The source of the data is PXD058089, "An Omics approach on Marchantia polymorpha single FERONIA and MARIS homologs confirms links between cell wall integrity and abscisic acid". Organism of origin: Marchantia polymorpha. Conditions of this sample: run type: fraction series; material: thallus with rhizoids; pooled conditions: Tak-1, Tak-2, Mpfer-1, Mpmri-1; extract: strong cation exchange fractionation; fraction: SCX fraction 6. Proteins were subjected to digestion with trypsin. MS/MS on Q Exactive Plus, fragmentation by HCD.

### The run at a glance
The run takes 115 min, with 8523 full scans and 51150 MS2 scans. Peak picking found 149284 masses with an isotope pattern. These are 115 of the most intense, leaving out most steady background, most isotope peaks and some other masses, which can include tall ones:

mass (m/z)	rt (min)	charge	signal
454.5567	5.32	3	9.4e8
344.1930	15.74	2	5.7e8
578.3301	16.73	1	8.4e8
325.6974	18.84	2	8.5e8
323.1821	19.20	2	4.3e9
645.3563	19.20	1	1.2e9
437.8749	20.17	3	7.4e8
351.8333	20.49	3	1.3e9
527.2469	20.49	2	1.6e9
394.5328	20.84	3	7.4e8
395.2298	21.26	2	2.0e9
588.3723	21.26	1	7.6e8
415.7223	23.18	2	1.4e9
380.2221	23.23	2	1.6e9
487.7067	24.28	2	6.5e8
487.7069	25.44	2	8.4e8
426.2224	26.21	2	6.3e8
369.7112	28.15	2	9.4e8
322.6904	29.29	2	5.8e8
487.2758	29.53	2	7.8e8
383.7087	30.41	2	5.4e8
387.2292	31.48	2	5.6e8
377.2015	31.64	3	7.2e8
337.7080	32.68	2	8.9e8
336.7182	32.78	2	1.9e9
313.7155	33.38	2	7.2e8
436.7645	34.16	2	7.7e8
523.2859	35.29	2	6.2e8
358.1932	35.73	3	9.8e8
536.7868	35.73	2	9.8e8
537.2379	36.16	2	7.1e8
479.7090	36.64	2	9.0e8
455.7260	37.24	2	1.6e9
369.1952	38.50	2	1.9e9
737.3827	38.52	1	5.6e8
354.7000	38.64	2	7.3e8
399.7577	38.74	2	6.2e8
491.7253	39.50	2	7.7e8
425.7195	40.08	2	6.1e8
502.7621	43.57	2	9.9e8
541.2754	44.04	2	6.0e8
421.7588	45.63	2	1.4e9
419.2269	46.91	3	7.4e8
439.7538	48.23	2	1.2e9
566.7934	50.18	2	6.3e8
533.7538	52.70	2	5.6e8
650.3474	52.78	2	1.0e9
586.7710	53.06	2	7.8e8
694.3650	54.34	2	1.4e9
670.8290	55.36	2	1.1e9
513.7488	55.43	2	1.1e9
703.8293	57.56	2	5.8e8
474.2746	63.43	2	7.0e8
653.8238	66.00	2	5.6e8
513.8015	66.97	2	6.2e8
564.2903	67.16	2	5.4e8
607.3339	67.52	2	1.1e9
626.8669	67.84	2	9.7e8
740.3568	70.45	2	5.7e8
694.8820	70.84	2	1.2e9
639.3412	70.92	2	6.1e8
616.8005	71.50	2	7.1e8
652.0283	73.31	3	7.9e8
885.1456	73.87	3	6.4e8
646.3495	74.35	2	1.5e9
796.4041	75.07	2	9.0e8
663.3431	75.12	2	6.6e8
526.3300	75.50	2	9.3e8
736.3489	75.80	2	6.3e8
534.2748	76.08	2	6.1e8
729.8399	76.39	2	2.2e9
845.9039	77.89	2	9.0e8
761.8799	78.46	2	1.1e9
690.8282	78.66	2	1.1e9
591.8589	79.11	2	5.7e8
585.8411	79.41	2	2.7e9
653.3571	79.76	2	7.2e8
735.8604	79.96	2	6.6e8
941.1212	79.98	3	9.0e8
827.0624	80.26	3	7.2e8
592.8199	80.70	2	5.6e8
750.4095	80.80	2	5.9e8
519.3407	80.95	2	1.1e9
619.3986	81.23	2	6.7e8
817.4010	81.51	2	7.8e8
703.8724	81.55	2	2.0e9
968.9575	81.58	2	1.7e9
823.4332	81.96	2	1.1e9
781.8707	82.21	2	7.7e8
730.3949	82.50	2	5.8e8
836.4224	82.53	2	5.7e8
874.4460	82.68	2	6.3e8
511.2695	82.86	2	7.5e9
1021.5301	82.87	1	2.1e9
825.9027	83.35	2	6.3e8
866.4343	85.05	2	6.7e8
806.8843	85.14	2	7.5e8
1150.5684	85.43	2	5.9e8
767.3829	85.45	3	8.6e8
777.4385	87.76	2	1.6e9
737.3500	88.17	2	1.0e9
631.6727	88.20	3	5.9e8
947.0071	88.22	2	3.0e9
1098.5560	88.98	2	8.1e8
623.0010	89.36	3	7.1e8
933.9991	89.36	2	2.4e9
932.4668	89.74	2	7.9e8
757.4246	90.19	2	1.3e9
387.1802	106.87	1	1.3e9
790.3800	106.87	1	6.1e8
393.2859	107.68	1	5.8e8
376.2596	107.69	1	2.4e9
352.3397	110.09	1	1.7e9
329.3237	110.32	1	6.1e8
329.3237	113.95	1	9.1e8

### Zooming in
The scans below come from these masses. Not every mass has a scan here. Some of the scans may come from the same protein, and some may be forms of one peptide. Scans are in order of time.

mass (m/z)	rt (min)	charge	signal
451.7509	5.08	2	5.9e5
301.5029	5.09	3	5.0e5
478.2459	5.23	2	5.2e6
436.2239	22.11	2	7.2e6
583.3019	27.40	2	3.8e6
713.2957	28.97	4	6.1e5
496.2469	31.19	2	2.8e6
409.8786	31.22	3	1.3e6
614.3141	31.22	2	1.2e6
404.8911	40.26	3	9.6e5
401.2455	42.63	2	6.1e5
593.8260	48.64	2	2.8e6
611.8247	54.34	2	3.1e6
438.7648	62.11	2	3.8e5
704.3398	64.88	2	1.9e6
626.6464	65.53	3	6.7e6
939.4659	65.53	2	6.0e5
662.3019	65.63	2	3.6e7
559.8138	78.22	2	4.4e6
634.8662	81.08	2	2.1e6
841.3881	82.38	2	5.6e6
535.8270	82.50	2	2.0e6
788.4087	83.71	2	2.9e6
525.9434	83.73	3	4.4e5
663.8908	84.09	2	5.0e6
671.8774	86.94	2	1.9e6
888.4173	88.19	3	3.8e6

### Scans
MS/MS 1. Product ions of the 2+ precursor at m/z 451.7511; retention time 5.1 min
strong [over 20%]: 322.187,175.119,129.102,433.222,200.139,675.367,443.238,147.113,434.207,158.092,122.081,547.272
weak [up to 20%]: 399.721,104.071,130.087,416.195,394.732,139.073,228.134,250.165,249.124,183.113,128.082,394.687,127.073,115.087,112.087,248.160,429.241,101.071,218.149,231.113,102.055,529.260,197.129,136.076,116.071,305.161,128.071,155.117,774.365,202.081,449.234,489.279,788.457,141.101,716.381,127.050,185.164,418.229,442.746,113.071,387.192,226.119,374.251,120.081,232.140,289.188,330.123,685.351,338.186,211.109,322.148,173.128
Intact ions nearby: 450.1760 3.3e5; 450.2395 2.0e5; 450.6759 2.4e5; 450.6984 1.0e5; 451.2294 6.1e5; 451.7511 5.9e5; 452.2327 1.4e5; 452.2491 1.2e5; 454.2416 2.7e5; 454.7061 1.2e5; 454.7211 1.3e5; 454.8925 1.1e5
Assigned peaks: 147.11 [y1]; 218.15 [y2]; 289.19 [y3]; 418.23 [y4]; 547.27 [y5]; 675.37 [y6]; 338.19 [y6++]; 788.46 [y7]; 394.73 [y7++]; 228.13 [b2]; 685.35 [b6]; 129.10 [y1-H2O]; 130.09 [y1-NH3]; 529.26 [y5-H2O]; 211.11 [b2-NH3]; 200.14 [a2]; 442.75 [p-H2O++]; 443.24 [p-NH3++]; 102.06 [Imm-E]
Suggested sequence: NLKEEAAK
Conf.: 99%
Runners-up: none found
Protein: ZZ-type domain-containing protein (AXG93_4368s2420, A0A176VZR7)

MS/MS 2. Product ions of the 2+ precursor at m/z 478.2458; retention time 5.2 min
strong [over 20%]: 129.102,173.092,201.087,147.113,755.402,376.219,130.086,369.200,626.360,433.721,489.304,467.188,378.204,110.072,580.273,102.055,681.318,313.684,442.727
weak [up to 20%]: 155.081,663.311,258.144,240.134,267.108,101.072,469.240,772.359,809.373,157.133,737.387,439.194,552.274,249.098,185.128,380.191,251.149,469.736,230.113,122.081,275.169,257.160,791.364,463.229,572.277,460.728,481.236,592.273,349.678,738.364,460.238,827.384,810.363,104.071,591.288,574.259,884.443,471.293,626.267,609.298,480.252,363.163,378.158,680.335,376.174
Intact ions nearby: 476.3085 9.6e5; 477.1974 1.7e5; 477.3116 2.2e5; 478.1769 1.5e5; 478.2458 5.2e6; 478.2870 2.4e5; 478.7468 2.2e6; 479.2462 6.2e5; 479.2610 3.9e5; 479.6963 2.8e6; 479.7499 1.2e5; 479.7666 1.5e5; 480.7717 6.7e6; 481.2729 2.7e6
Assigned peaks: 147.11 [y1]; 275.17 [y2]; 376.22 [y3]; 489.30 [y4]; 626.36 [y5]; 313.68 [y5++]; 755.40 [y6]; 378.20 [y6++]; 884.44 [y7]; 442.73 [y7++]; 201.09 [b2]; 467.19 [b4]; 580.27 [b5]; 681.32 [b6]; 809.37 [b7]; 129.10 [y1-H2O]; 130.09 [y1-NH3]; 257.16 [y2-H2O]; 258.14 [y2-NH3]; 471.29 [y4-H2O]; 737.39 [y6-H2O]; 369.20 [y6-H2O++]; 433.72 [y7-H2O++]; 663.31 [b6-H2O]; 791.36 [b7-H2O]; 173.09 [a2]; 439.19 [a4]; 552.27 [a5]; 469.24 [p-H2O++]; 469.74 [p-NH3++]; 230.11 [internal-TQ]; 249.10 [internal-EH-H2O]; 251.15 [internal-HL]; 267.11 [internal-EH]; 380.19 [internal-EHL]; 481.24 [internal-EHLT]; 101.07 [Imm-Q]; 102.06 [Imm-E]; 110.07 [Imm-H]
Suggested sequence: AEEHLTQK
Conf.: 99%
Runners-up: none found
Protein: Endoplasmic reticulum vesicle transporter C-terminal domain-containing protein (AXG93_3137s1140, A0A176W3S6)

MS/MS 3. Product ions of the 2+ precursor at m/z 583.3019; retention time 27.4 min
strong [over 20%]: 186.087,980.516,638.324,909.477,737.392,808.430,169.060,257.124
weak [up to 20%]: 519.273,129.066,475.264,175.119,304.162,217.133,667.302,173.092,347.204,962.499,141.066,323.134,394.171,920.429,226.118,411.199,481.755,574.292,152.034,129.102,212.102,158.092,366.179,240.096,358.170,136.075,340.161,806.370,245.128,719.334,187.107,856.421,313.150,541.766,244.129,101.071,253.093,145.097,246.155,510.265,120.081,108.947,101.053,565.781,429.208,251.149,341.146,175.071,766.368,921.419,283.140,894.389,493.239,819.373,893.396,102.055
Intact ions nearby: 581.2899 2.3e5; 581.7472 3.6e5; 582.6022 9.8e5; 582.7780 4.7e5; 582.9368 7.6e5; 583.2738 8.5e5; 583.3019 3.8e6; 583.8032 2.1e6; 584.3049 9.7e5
Assigned peaks: 175.12 [y1]; 246.16 [y2]; 347.20 [y3]; 475.26 [y4]; 638.32 [y5]; 737.39 [y6]; 808.43 [y7]; 909.48 [y8]; 980.52 [y9]; 186.09 [b2]; 257.12 [b3]; 358.17 [b4]; 429.21 [b5]; 962.50 [y9-H2O]; 481.76 [y9-H2O++]; 169.06 [b2-NH3]; 240.10 [b3-NH3]; 340.16 [b4-H2O]; 341.15 [b4-NH3]; 411.20 [b5-H2O]; 510.27 [b6-H2O]; 158.09 [a2]; 574.29 [p-H2O++]; 145.10 [internal-AT-CO]; 173.09 [internal-AT]; 226.12 [internal-ATA-H2O]; 244.13 [internal-ATA]; 101.07 [Imm-Q]; 136.08 [Imm-Y]
Suggested sequence: GQATAVYQTAR
Conf.: 99%
Runners-up: none found
Protein: Inosine-5'-monophosphate dehydrogenase (AXG93_4201s1090, A0A176WAX8)

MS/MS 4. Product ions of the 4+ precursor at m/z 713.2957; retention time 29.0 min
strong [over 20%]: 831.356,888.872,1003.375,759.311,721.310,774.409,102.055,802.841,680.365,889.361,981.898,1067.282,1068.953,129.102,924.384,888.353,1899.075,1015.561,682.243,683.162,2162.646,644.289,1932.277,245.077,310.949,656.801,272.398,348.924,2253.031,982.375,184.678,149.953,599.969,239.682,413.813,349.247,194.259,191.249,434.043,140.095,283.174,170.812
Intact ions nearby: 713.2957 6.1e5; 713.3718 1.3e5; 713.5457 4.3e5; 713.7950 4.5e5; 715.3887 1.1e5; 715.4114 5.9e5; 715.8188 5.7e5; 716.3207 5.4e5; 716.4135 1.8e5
Assigned peaks: 774.41 [y7]; 656.80 [y12++]; 721.31 [y13++]; 802.84 [y14++]; 831.36 [y15++]; 888.87 [y16++]; 924.38 [y17++]; 981.90 [y18++]; 644.29 [b6]; 759.31 [b7]; 888.35 [b8]; 1003.38 [b9]; 129.10 [y1-H2O]; 245.08 [internal-DE]; 102.06 [Imm-E]
Suggested sequence: KADEAEDEDADGYENHDGDGEGRVEK
Conf.: 90%
Runners-up: none found
Protein: Structural maintenance of chromosomes protein (AXG93_242s1310, A0A176VLV7)

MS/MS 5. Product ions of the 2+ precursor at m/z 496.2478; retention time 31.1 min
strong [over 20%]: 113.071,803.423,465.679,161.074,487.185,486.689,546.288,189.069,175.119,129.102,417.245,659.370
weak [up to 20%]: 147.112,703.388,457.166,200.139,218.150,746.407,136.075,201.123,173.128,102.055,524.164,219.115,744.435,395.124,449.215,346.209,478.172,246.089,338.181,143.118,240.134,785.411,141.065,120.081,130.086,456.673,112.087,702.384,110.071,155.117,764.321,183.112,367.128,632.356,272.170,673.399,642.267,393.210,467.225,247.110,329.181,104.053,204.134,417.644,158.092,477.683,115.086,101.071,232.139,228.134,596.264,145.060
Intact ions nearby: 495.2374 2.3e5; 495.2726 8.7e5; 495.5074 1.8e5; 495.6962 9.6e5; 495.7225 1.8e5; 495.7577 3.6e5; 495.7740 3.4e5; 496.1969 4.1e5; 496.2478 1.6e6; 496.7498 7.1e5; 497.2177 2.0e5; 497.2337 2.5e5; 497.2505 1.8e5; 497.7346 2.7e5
Assigned peaks: 147.11 [y1]; 218.15 [y2]; 346.21 [y3]; 417.25 [y4]; 546.29 [y5]; 659.37 [y6]; 746.41 [y7]; 803.42 [y8]; 189.07 [b2]; 246.09 [b3]; 129.10 [y1-H2O]; 130.09 [y1-NH3]; 200.14 [y2-H2O]; 201.12 [y2-NH3]; 329.18 [y3-NH3]; 785.41 [y8-H2O]; 393.21 [y8-H2O++]; 161.07 [a2]; 101.07 [Imm-Q]; 102.06 [Imm-E]; 104.05 [Imm-M]
Suggested sequence: GMGSLEAQAK
Conf.: 99%
Runners-up: none found
Protein: Inosine-5'-monophosphate dehydrogenase (AXG93_4201s1090, A0A176WAX8)

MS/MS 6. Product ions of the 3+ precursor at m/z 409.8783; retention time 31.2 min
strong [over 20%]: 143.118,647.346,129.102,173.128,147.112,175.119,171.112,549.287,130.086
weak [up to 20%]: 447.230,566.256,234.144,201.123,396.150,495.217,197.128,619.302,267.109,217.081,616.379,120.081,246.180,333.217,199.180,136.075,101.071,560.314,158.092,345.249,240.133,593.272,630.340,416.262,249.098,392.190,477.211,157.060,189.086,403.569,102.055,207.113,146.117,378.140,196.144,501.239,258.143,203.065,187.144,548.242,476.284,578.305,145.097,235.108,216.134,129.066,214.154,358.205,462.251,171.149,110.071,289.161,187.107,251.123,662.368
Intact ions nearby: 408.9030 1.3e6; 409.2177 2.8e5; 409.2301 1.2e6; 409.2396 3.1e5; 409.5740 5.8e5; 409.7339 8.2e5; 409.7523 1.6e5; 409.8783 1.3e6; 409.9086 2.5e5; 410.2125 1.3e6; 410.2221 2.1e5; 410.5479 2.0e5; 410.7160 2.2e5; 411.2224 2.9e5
Assigned peaks: 147.11 [y1]; 234.14 [y2]; 333.22 [y3]; 462.25 [y4]; 549.29 [y5]; 662.37 [y6]; 267.11 [b2]; 396.15 [b3]; 495.22 [b4]; 566.26 [b5]; 129.10 [y1-H2O]; 130.09 [y1-NH3]; 216.13 [y2-H2O]; 358.21 [y7-H2O++]; 249.10 [b2-H2O]; 378.14 [b3-H2O]; 477.21 [b4-H2O]; 548.24 [b5-H2O]; 102.06 [a1]; 110.07 [Imm-H]
Suggested sequence: EHEVAISEVSK
Conf.: 99%
Runners-up: none found
Protein: alpha-1,2-Mannosidase (Mp_1g05980, A0AAF6AM05)

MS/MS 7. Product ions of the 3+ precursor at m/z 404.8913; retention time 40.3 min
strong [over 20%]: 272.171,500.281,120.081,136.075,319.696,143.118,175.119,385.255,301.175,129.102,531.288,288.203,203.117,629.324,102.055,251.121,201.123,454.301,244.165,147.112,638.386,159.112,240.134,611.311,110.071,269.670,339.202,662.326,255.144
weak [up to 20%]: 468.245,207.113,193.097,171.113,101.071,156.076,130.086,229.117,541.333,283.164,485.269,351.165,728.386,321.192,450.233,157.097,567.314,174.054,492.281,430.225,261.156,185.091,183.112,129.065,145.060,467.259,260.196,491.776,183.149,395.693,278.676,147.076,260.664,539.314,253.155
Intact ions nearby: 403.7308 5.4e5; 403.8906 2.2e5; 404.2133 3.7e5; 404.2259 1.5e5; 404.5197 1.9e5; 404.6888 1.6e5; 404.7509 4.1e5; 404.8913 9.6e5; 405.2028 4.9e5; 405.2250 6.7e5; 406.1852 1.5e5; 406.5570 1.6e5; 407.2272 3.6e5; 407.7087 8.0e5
Assigned peaks: 175.12 [y1]; 272.17 [y2]; 385.26 [y3]; 500.28 [y4]; 629.32 [y5]; 728.39 [y6]; 485.27 [b4]; 255.14 [y2-NH3]; 611.31 [y5-H2O]; 240.13 [b2-NH3]; 120.08 [b2-H2O++]; 339.20 [b3-NH3]; 467.26 [b4-H2O]; 468.25 [b4-NH3]; 567.31 [b5-NH3]; 101.07 [a1]; 102.06 [Imm-E]
Suggested sequence: QKVEVEDIPR
Conf.: 99%
Runners-up: none found
Protein: alpha-1,2-Mannosidase (Mp_1g05980, A0AAF6AM05)

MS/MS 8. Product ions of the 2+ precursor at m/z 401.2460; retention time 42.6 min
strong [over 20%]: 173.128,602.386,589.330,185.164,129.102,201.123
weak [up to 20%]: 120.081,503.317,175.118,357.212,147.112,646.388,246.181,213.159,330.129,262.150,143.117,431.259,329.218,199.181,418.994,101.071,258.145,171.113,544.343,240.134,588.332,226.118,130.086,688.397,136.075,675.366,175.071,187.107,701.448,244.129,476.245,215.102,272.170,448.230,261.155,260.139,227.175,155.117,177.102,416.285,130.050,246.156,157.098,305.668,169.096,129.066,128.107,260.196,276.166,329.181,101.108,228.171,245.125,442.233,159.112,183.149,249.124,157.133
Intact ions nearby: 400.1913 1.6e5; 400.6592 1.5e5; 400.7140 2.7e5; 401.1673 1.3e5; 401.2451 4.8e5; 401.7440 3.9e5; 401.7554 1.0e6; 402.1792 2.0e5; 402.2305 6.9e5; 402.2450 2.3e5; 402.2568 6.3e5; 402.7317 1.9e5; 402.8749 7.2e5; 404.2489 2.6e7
Assigned peaks: 147.11 [y1]; 261.16 [y2]; 476.25 [y4]; 589.33 [y5]; 688.40 [y6]; 213.16 [b2]; 129.10 [y1-H2O]; 130.09 [y1-NH3]; 244.13 [y2-NH3]; 185.16 [a2]; 101.07 [Imm-Q]; 101.11 [Imm-K]
Suggested sequence: IVLSQNK
Conf.: 90%
Runners-up: none found

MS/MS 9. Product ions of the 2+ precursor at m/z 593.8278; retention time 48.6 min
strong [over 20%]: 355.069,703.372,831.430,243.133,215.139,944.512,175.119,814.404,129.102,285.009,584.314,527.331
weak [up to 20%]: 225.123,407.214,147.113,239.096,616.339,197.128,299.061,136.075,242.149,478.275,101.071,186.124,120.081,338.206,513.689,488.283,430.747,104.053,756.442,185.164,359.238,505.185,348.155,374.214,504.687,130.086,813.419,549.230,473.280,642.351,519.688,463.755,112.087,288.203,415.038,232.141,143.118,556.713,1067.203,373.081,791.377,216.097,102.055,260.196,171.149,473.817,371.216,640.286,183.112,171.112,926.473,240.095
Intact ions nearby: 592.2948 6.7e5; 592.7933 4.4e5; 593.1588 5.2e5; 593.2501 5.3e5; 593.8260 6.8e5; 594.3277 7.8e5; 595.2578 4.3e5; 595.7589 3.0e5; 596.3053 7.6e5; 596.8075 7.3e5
Assigned peaks: 175.12 [y1]; 288.20 [y2]; 359.24 [y3]; 488.28 [y4]; 616.34 [y5]; 703.37 [y6]; 831.43 [y7]; 944.51 [y8]; 243.13 [b2]; 813.42 [y7-H2O]; 814.40 [y7-NH3]; 407.21 [y7-H2O++]; 463.76 [y8-H2O++]; 225.12 [b2-H2O]; 338.21 [b3-H2O]; 102.06 [a1]; 215.14 [a2]; 216.10 [internal-QS]; 242.15 [internal-IQ]; 101.07 [Imm-Q]; 112.09 [Imm-R-NH3]
Suggested sequence: ELIQSQEALR
Conf.: 99%
Runners-up: none found
Protein: ZZ-type domain-containing protein (AXG93_4368s2420, A0A176VZR7)

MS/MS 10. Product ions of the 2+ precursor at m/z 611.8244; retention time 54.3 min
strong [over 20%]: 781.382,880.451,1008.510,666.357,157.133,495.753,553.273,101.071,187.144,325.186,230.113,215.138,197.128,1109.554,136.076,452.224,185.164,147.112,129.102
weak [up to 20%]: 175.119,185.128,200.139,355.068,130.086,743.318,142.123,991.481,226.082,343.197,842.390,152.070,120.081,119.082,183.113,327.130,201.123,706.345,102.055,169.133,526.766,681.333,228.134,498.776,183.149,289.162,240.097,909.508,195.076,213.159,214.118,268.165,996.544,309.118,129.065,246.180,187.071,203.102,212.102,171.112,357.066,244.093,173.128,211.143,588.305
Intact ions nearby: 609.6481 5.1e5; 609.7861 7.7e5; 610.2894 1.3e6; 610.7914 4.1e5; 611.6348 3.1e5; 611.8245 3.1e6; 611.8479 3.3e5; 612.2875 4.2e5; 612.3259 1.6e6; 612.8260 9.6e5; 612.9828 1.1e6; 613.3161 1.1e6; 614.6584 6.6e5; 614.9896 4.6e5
Assigned peaks: 175.12 [y1]; 289.16 [y2]; 452.22 [y3]; 553.27 [y4]; 666.36 [y5]; 781.38 [y6]; 880.45 [y7]; 1008.51 [y8]; 1109.55 [y9]; 215.14 [b2]; 343.20 [b3]; 991.48 [y8-NH3]; 495.75 [y8-H2O++]; 197.13 [b2-H2O]; 325.19 [b3-H2O]; 187.14 [a2]; 200.14 [internal-QV-CO]; 212.10 [internal-TQ-H2O]; 228.13 [internal-QV]; 230.11 [internal-TQ]; 101.07 [Imm-Q]; 136.08 [Imm-Y]
Suggested sequence: ITQVDLTYNR
Conf.: 99%
Runners-up: none found
Protein: Leucine-rich repeat-containing N-terminal plant-type domain-containing protein (AXG93_3271s1120, A0A176VMK8)

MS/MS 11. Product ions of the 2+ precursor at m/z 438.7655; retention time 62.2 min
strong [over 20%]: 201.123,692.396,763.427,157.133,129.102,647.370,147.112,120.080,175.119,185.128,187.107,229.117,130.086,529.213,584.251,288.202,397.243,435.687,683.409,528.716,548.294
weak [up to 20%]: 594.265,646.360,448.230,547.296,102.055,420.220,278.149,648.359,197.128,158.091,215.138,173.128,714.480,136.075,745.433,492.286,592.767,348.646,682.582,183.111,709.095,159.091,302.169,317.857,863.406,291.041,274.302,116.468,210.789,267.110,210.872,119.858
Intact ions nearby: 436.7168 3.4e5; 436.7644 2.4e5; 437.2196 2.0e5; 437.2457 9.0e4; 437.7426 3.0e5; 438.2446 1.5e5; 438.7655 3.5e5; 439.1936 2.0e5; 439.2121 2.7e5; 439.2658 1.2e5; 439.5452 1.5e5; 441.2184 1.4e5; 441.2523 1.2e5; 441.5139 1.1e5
Assigned peaks: 147.11 [y1]; 278.15 [y2]; 492.29 [y4]; 692.40 [y6]; 763.43 [y7]; 185.13 [b2]; 129.10 [y1-H2O]; 130.09 [y1-NH3]; 745.43 [y7-H2O]; 157.13 [a2]; 302.17 [internal-SLT]
Suggested sequence: IASLTLMK
Conf.: 80%
Runners-up: none found
Protein: Structural maintenance of chromosomes protein (AXG93_242s1310, A0A176VLV7), if the peptide is right

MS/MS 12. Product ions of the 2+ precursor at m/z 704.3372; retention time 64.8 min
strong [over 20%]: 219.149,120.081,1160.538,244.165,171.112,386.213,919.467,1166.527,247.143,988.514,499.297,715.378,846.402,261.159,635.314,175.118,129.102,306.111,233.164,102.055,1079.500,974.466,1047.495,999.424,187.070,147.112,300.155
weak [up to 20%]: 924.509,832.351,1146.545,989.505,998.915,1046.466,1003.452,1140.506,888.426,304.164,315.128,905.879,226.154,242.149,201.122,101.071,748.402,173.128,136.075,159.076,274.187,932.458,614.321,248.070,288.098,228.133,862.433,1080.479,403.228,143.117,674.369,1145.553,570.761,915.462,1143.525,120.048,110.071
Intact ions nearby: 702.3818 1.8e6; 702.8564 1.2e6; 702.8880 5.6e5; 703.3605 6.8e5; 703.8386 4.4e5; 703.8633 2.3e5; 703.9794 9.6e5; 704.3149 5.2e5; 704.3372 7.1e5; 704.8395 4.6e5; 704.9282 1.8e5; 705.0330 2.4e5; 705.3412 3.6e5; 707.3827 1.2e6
Assigned peaks: 175.12 [y1]; 274.19 [y2]; 403.23 [y3]; 635.31 [y5]; 748.40 [y6]; 862.43 [y7]; 919.47 [y8]; 1079.50 [y9]; 1166.53 [y10]; 242.15 [b3]; 101.07 [a2]; 102.06 [Imm-E]
Suggested sequence: GALSC[+57.0215]GNITMEVR
Conf.: 99%
Runners-up: none found
Protein: Inosine-5'-monophosphate dehydrogenase (AXG93_4201s1090, A0A176WAX8)

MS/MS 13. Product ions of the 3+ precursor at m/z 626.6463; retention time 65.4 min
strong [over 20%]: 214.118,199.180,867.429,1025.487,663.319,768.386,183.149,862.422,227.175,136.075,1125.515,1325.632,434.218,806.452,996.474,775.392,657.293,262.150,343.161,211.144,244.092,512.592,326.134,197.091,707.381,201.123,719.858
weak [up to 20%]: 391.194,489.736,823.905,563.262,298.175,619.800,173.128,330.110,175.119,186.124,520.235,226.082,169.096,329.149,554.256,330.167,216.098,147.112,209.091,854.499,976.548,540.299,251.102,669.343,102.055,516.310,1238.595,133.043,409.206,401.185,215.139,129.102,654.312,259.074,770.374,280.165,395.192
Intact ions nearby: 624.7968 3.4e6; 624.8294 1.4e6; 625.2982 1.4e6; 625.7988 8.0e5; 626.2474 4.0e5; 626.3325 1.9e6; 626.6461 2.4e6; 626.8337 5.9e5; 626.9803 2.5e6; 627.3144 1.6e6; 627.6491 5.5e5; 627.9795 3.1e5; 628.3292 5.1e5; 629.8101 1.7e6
Assigned peaks: 175.12 [y1]; 262.15 [y2]; 391.19 [y3]; 520.24 [y4]; 657.29 [y5]; 329.15 [y5++]; 770.37 [y6]; 867.43 [y7]; 434.22 [y7++]; 996.47 [y8]; 1125.52 [y9]; 563.26 [y9++]; 1238.60 [y10]; 619.80 [y10++]; 1325.63 [y11]; 663.32 [y11++]; 719.86 [y12++]; 768.39 [y13++]; 512.59 [y13+++]; 214.12 [b2]; 343.16 [b3]; 489.74 [y8-H2O++]; 554.26 [y9-H2O++]; 654.31 [y11-H2O++]; 823.91 [y14-H2O++]; 197.09 [b2-NH3]; 326.13 [b3-NH3]; 186.12 [a2]; 173.13 [internal-IS-CO]; 183.15 [internal-PI-CO]; 201.12 [internal-IS]; 211.14 [internal-PI]; 216.10 [internal-NE-CO]; 226.08 [internal-NE-H2O]; 244.09 [internal-NE]; 280.17 [internal-PIS-H2O]; 298.18 [internal-PIS]; 330.17 [internal-SLE]; 540.30 [internal-PISLE]; 669.34 [internal-PISLEE]; 102.06 [Imm-E]
Suggested sequence: VNEPISLEEPIHEESR
Conf.: 99%
Runners-up: none found
Protein: alpha-1,2-Mannosidase (Mp_1g05980, A0AAF6AM05)
Likely co-fragmented peptide: LIYSGSDVELR [z=2] - 227.18 [b2]; 516.31 [y4]; 775.39 [y7]; 862.42 [y8]; 1025.49 [y9]

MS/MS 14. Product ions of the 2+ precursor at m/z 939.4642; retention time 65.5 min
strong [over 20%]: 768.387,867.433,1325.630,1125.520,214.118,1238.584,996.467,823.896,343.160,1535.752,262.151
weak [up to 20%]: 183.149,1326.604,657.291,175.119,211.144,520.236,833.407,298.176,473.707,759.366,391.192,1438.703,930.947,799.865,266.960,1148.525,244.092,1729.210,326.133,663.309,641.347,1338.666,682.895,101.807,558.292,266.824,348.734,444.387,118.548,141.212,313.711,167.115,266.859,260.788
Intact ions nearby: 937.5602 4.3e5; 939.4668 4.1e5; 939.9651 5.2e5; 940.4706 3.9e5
Same neutral mass as scan 13, in a different charge state and at about the same time. Recurring here: that scan's y5, y7, y8, y9, y10, y11, y11++ and y13++.
Assigned peaks: 175.12 [y1]; 262.15 [y2]; 391.19 [y3]; 520.24 [y4]; 657.29 [y5]; 867.43 [y7]; 996.47 [y8]; 1125.52 [y9]; 1238.58 [y10]; 1325.63 [y11]; 663.31 [y11++]; 1438.70 [y12]; 1535.75 [y13]; 768.39 [y13++]; 214.12 [b2]; 343.16 [b3]; 823.90 [y14-H2O++]; 326.13 [b3-NH3]; 930.95 [p-NH3++]; 183.15 [internal-PI-CO]; 211.14 [internal-PI]; 244.09 [internal-NE]; 298.18 [internal-PIS]
Suggested sequence: VNEPISLEEPIHEESR
Conf.: 99%
Runners-up: none found
Protein: alpha-1,2-Mannosidase (Mp_1g05980, A0AAF6AM05)

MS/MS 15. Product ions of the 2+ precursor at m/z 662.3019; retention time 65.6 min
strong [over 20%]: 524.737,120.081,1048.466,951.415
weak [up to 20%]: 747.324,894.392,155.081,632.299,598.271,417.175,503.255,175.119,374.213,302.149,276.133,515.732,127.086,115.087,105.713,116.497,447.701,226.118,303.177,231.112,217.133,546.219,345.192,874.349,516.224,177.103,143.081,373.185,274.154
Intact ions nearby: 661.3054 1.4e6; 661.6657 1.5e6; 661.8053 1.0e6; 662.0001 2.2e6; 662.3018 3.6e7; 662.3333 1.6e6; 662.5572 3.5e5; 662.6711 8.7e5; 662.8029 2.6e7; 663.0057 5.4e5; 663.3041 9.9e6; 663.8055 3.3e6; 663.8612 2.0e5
Assigned peaks: 175.12 [y1]; 303.18 [y2]; 374.21 [y3]; 503.26 [y4]; 632.30 [y5]; 747.32 [y6]; 894.39 [y7]; 447.70 [y7++]; 951.42 [y8]; 1048.47 [y9]; 524.74 [y9++]; 598.27 [y10++]; 276.13 [b3]; 373.19 [b4]; 515.73 [y9-H2O++]; 516.22 [y9-NH3++]; 345.19 [a4]; 127.09 [internal-PG-CO]; 155.08 [internal-PG]; 302.15 [internal-GFP]; 417.18 [internal-PGFD]; 546.22 [internal-PGFDE]; 120.08 [Imm-F]
Suggested sequence: AGFPGFDEEAQR
Conf.: 99%
Runners-up: none found
Protein: Methyltransferase type 11 domain-containing protein (MARPO_0015s0204, A0A2R6XH35)

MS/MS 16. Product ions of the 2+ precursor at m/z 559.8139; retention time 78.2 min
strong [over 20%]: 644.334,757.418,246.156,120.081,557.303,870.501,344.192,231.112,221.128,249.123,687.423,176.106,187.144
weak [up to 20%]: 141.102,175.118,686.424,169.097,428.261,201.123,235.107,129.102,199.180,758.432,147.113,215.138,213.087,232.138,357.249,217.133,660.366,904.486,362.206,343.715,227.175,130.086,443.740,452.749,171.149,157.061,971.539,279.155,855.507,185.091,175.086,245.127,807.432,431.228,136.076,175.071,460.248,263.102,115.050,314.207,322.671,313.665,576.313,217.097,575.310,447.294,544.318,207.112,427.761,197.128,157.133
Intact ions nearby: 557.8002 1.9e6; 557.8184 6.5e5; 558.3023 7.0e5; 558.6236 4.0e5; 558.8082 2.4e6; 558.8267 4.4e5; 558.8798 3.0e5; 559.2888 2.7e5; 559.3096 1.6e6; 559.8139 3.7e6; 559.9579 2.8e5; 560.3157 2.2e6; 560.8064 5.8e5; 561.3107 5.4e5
Assigned peaks: 175.12 [y1]; 246.16 [y2]; 460.25 [y4]; 557.30 [y5]; 279.16 [y5++]; 644.33 [y6]; 322.67 [y6++]; 757.42 [y7]; 870.50 [y8]; 249.12 [b2]; 362.21 [b3]; 313.67 [y6-H2O++]; 231.11 [b2-H2O]; 344.19 [b3-H2O]; 221.13 [a2]; 185.09 [internal-SP]; 187.14 [internal-TL-CO]; 197.13 [internal-PV]; 199.18 [internal-LL-CO]; 201.12 [internal-LS]; 215.14 [internal-TL]; 227.18 [internal-LL]; 314.21 [internal-LLS]; 120.08 [Imm-F]
Suggested sequence: FTLLSPVDAR
Conf.: 99%
Runners-up: none found
Protein: Dirigent protein (AXG93_4530s1100, A0A176VUC7)

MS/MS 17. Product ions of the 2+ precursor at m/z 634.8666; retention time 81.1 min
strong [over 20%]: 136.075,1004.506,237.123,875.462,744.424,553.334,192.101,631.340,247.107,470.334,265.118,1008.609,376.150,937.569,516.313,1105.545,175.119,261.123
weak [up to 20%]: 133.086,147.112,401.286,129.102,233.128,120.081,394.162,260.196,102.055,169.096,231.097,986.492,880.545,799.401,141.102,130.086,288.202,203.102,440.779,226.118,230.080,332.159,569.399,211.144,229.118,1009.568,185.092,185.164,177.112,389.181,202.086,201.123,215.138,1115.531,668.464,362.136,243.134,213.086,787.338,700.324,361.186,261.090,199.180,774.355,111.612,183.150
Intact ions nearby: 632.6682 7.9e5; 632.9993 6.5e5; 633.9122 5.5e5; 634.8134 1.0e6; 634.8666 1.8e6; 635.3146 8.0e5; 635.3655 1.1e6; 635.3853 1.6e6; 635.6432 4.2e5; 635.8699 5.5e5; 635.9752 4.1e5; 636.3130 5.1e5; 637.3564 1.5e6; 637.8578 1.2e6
Assigned peaks: 147.11 [y1]; 260.20 [y2]; 470.33 [y4]; 569.40 [y5]; 668.46 [y6]; 880.55 [y8]; 440.78 [y8++]; 937.57 [y9]; 1008.61 [y10]; 553.33 [y11++]; 261.12 [b2]; 332.16 [b3]; 389.18 [b4]; 700.32 [b7]; 799.40 [b8]; 129.10 [y1-H2O]; 130.09 [y1-NH3]; 233.13 [a2]; 361.19 [a4]; 226.12 [internal-PAG]; 136.08 [Imm-Y]
Suggested sequence: YPAGPDVVPLLK
Conf.: 99%
Runners-up: none found
Protein: Structural maintenance of chromosomes protein (AXG93_242s1310, A0A176VLV7)
Likely co-fragmented peptide: YTEMLDDIIR [z=2] - 175.12 [y1]; 265.12 [b2]; 288.20 [y2]; 394.16 [b3]; 401.29 [y3]; 516.31 [y4]; 631.34 [y5]; 744.42 [y6]; 875.46 [y7]; 1004.51 [y8]

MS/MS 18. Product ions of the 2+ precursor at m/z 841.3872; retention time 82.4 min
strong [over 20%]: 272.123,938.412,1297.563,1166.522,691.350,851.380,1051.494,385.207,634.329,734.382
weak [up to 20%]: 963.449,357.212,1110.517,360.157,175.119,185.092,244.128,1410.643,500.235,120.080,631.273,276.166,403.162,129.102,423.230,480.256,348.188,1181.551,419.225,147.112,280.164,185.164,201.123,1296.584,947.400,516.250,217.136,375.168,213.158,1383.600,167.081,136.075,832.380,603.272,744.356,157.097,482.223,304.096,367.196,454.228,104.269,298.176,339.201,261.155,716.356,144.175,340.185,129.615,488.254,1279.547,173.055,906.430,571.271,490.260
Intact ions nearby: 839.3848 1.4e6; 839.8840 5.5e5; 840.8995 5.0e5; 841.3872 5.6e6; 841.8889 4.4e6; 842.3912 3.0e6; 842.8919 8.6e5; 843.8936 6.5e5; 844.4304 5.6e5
Assigned peaks: 175.12 [y1]; 276.17 [y2]; 423.23 [y3]; 480.26 [y4]; 634.33 [y6]; 691.35 [y7]; 851.38 [y8]; 938.41 [y9]; 1051.49 [y10]; 1166.52 [y11]; 1297.56 [y12]; 1410.64 [y13]; 173.06 [b2]; 272.12 [b3]; 385.21 [b4]; 516.25 [b5]; 631.27 [b6]; 744.36 [b7]; 1279.55 [y12-H2O]; 367.20 [b4-H2O]; 244.13 [a3]; 357.21 [a4]; 488.25 [a5]; 832.38 [p-H2O++]; 185.16 [internal-VI-CO]; 201.12 [internal-LS]; 213.16 [internal-VI]; 360.16 [internal-IMD]; 120.08 [Imm-F]
Suggested sequence: GDVIMDLSC[+57.0215]GPGGFTR
Conf.: 99%
Runners-up: none found
Protein: Methyltransferase type 11 domain-containing protein (MARPO_0015s0204, A0A2R6XH35)

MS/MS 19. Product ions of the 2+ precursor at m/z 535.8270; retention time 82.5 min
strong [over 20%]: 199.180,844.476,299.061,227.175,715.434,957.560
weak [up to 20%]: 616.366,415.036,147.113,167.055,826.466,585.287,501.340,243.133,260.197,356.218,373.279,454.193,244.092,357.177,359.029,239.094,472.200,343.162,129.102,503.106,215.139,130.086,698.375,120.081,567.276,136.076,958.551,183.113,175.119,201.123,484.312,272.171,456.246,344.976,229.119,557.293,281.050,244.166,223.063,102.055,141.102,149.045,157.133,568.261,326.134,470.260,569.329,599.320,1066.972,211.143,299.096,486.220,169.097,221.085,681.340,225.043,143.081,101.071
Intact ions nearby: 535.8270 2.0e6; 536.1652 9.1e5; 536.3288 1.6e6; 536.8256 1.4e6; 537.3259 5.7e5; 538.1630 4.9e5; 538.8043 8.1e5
Assigned peaks: 147.11 [y1]; 260.20 [y2]; 373.28 [y3]; 501.34 [y4]; 616.37 [y5]; 715.43 [y6]; 844.48 [y7]; 957.56 [y8]; 227.18 [b2]; 356.22 [b3]; 698.38 [b6]; 129.10 [y1-H2O]; 130.09 [y1-NH3]; 484.31 [y4-NH3]; 826.47 [y7-H2O]; 681.34 [b6-NH3]; 199.18 [a2]; 201.12 [internal-EV-CO]; 215.14 [internal-LE-CO]; 229.12 [internal-EV]; 243.13 [internal-LE]; 244.09 [internal-DQ]; 343.16 [internal-VDQ]; 357.18 [internal-DQL]; 456.25 [internal-VDQL]; 470.26 [internal-DQLL]; 472.20 [internal-EVDQ]; 101.07 [Imm-Q]; 102.06 [Imm-E]
Suggested sequence: LLEVDQLLK
Conf.: 99%
Runners-up: none found
Protein: ZZ-type domain-containing protein (AXG93_4368s2420, A0A176VZR7)

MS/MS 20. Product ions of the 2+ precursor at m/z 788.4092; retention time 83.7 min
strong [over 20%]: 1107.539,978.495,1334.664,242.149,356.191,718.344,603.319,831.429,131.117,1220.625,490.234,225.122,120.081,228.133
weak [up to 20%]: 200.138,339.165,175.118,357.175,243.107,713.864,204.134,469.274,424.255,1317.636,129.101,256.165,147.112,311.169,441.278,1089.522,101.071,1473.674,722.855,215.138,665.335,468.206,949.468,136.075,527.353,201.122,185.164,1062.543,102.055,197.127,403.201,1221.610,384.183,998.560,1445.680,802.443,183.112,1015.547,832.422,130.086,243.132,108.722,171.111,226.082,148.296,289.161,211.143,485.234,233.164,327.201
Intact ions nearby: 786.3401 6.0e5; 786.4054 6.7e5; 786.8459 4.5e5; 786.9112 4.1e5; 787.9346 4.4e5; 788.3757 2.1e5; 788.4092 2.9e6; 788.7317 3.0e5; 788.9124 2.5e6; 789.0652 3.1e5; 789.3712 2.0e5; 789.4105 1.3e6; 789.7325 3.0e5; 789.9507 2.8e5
Assigned peaks: 175.12 [y1]; 289.16 [y2]; 403.20 [y3]; 490.23 [y4]; 603.32 [y5]; 718.34 [y6]; 831.43 [y7]; 978.50 [y8]; 1107.54 [y9]; 1220.63 [y10]; 1334.66 [y11]; 242.15 [b2]; 356.19 [b3]; 469.27 [b4]; 1089.52 [y9-H2O]; 1317.64 [y11-NH3]; 722.86 [y12-H2O++]; 225.12 [b2-NH3]; 339.17 [b3-NH3]; 441.28 [a4]; 183.11 [internal-LS-H2O]; 200.14 [internal-NL-CO]; 201.12 [internal-LS]; 215.14 [internal-LE-CO]; 228.13 [internal-NL]; 243.11 [internal-QN]; 243.13 [internal-LE]; 357.18 [internal-NLE]; 485.23 [internal-QNLE]; 101.07 [Imm-Q]; 102.06 [Imm-E]; 120.08 [Imm-F]
Suggested sequence: LQNLEFLDLSNNR
Conf.: 99%
Runners-up: none found
Protein: Leucine-rich repeat-containing N-terminal plant-type domain-containing protein (AXG93_3271s1120, A0A176VMK8)

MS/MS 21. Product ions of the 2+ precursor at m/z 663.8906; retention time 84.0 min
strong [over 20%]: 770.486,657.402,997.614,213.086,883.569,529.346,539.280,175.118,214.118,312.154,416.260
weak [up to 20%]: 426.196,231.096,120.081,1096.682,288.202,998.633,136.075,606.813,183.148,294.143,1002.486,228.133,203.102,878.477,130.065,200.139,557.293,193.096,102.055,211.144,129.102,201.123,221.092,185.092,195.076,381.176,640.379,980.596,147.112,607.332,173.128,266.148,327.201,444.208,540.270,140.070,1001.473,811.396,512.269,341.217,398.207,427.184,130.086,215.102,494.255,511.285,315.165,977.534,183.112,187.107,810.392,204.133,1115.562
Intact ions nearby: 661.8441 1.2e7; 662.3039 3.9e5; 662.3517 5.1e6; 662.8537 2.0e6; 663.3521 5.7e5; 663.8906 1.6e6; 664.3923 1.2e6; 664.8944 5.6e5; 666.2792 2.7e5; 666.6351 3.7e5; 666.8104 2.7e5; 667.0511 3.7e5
Assigned peaks: 175.12 [y1]; 288.20 [y2]; 416.26 [y3]; 529.35 [y4]; 657.40 [y5]; 770.49 [y6]; 883.57 [y7]; 997.61 [y8]; 1096.68 [y9]; 231.10 [b2]; 444.21 [b4]; 557.29 [b5]; 640.38 [y5-NH3]; 213.09 [b2-H2O]; 312.15 [b3-H2O]; 426.20 [b4-H2O]; 427.18 [b4-NH3]; 539.28 [b5-H2O]; 540.27 [b5-NH3]; 102.06 [a1]; 203.10 [a2]; 173.13 [internal-TV-CO]; 183.11 [internal-TV-H2O]; 200.14 [internal-NL-CO]; 201.12 [internal-TV]; 214.12 [internal-VN]; 228.13 [internal-NL]; 315.17 [internal-TVN]; 327.20 [internal-VNL]; 341.22 [internal-NLL]
Suggested sequence: ETVNLLQLQIR
Conf.: 99%
Runners-up: none found
Protein: Methyltransferase type 11 domain-containing protein (MARPO_0015s0204, A0A2R6XH35)

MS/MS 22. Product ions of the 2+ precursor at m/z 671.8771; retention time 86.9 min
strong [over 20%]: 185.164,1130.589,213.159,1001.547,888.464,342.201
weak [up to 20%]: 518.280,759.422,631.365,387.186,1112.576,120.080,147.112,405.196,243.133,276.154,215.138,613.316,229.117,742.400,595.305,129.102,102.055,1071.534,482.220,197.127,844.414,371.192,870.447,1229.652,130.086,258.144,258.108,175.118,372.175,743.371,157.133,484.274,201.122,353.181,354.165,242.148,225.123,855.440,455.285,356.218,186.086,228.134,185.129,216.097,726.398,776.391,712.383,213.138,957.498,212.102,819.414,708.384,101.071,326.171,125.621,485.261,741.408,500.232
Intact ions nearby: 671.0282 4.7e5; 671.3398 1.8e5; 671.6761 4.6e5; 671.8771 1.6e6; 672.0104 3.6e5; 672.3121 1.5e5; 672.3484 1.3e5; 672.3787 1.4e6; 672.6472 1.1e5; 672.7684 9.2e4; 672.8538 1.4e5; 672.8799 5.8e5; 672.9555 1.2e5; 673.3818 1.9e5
Assigned peaks: 147.11 [y1]; 276.15 [y2]; 405.20 [y3]; 518.28 [y4]; 631.37 [y5]; 759.42 [y6]; 888.46 [y7]; 1001.55 [y8]; 1130.59 [y9]; 1229.65 [y10]; 213.16 [b2]; 342.20 [b3]; 455.29 [b4]; 712.38 [b6]; 129.10 [y1-H2O]; 130.09 [y1-NH3]; 258.14 [y2-H2O]; 387.19 [y3-H2O]; 741.41 [y6-H2O]; 742.40 [y6-NH3]; 870.45 [y7-H2O]; 1112.58 [y9-H2O]; 185.16 [a2]; 201.12 [internal-VE-CO]; 215.14 [internal-EL-CO]; 225.12 [internal-EL-H2O]; 229.12 [internal-VE]; 242.15 [internal-QL]; 243.13 [internal-EL]; 258.11 [internal-EQ]; 353.18 [internal-LEQ-H2O]; 354.17 [internal-ELE-H2O]; 356.22 [internal-LLE]; 371.19 [internal-LEQ]; 372.18 [internal-ELE]; 484.27 [internal-LEQL]; 485.26 [internal-LLEE]; 500.23 [internal-ELEQ]; 101.07 [Imm-Q]; 102.06 [Imm-E]
Suggested sequence: LVELEQLLEEK
Conf.: 99%
Runners-up: none found
Protein: ZZ-type domain-containing protein (AXG93_4368s2420, A0A176VZR7)

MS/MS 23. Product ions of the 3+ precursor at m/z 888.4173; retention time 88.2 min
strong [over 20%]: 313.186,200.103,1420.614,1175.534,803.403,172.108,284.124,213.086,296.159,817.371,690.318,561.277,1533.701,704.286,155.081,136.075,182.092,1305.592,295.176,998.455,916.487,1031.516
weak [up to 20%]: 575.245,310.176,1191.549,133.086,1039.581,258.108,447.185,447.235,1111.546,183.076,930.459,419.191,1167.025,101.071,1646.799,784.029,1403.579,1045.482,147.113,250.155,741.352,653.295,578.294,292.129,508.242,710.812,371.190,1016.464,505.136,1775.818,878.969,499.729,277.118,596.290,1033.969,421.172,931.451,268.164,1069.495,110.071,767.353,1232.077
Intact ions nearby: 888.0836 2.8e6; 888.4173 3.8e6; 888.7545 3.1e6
Assigned peaks: nothing assigned
Suggested sequence: not identified

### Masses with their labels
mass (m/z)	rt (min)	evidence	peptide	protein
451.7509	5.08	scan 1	NLKEEAAK	ZZ-type domain-containing protein (A0A176VZR7)
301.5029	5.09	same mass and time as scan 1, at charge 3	NLKEEAAK	ZZ-type domain-containing protein (A0A176VZR7)
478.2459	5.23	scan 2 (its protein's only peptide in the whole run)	AEEHLTQK	Endoplasmic reticulum vesicle transporter C-terminal domain-containing protein (A0A176W3S6) (rests on one peptide)
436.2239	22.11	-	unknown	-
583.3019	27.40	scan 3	GQATAVYQTAR	Inosine-5'-monophosphate dehydrogenase (A0A176WAX8)
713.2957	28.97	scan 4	KADEAEDEDADGYENHDGDGEGRVEK	Structural maintenance of chromosomes protein (A0A176VLV7)
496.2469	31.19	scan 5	GMGSLEAQAK	Inosine-5'-monophosphate dehydrogenase (A0A176WAX8)
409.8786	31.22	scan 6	EHEVAISEVSK	alpha-1,2-Mannosidase (A0AAF6AM05)
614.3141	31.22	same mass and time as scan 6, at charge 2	EHEVAISEVSK	alpha-1,2-Mannosidase (A0AAF6AM05)
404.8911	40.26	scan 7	QKVEVEDIPR	alpha-1,2-Mannosidase (A0AAF6AM05)
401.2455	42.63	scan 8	IVLSQNK	-
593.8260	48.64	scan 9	ELIQSQEALR	ZZ-type domain-containing protein (A0A176VZR7)
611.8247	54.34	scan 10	ITQVDLTYNR	Leucine-rich repeat-containing N-terminal plant-type domain-containing protein (A0A176VMK8)
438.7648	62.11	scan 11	IASLTLMK (uncertain)	Structural maintenance of chromosomes protein (A0A176VLV7), if the peptide is right
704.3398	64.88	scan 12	GALSC[+57.0215]GNITMEVR	Inosine-5'-monophosphate dehydrogenase (A0A176WAX8)
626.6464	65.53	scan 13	VNEPISLEEPIHEESR	alpha-1,2-Mannosidase (A0AAF6AM05)
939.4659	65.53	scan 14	VNEPISLEEPIHEESR	alpha-1,2-Mannosidase (A0AAF6AM05)
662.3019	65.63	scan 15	AGFPGFDEEAQR	Methyltransferase type 11 domain-containing protein (A0A2R6XH35)
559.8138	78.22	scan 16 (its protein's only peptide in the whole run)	FTLLSPVDAR	Dirigent protein (A0A176VUC7) (rests on one peptide)
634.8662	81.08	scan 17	YPAGPDVVPLLK	Structural maintenance of chromosomes protein (A0A176VLV7)
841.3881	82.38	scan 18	GDVIMDLSC[+57.0215]GPGGFTR	Methyltransferase type 11 domain-containing protein (A0A2R6XH35)
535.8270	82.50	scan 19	LLEVDQLLK	ZZ-type domain-containing protein (A0A176VZR7)
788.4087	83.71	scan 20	LQNLEFLDLSNNR	Leucine-rich repeat-containing N-terminal plant-type domain-containing protein (A0A176VMK8)
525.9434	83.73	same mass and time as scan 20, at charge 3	LQNLEFLDLSNNR	Leucine-rich repeat-containing N-terminal plant-type domain-containing protein (A0A176VMK8)
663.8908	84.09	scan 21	ETVNLLQLQIR	Methyltransferase type 11 domain-containing protein (A0A2R6XH35)
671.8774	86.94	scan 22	LVELEQLLEEK	ZZ-type domain-containing protein (A0A176VZR7)
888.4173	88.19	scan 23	unknown	-

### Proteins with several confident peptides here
- Scans 1, 9, 19 and 22: 4 peptides of ZZ-type domain-containing protein (AXG93_4368s2420, A0A176VZR7). These scans cover residues 460-469, 824-831, 850-858 and 864-874 of its 1287 residues.
- Scans 3, 5 and 12: 3 peptides of Inosine-5'-monophosphate dehydrogenase (AXG93_4201s1090, A0A176WAX8). These scans cover residues 337-347, 408-417 and 474-486 of its 507 residues.
- Scans 4 and 17: 2 peptides of Structural maintenance of chromosomes protein (AXG93_242s1310, A0A176VLV7). These scans cover residues 655-666 and 1036-1061 of its 1189 residues. Scan 11 may belong here too.
- Scans 6, 7, 13 and 14: 3 peptides of alpha-1,2-Mannosidase (Mp_1g05980, A0AAF6AM05). These scans cover residues 49-59, 77-86 and 588-603 of its 648 residues.
- Scans 10 and 20: 2 peptides of Leucine-rich repeat-containing N-terminal plant-type domain-containing protein (AXG93_3271s1120, A0A176VMK8). These scans cover residues 496-505 and 671-683 of its 712 residues.
- Scans 15, 18 and 21: 3 peptides of Methyltransferase type 11 domain-containing protein (MARPO_0015s0204, A0A2R6XH35). These scans cover residues 158-169, 179-194 and 304-314 of its 350 residues.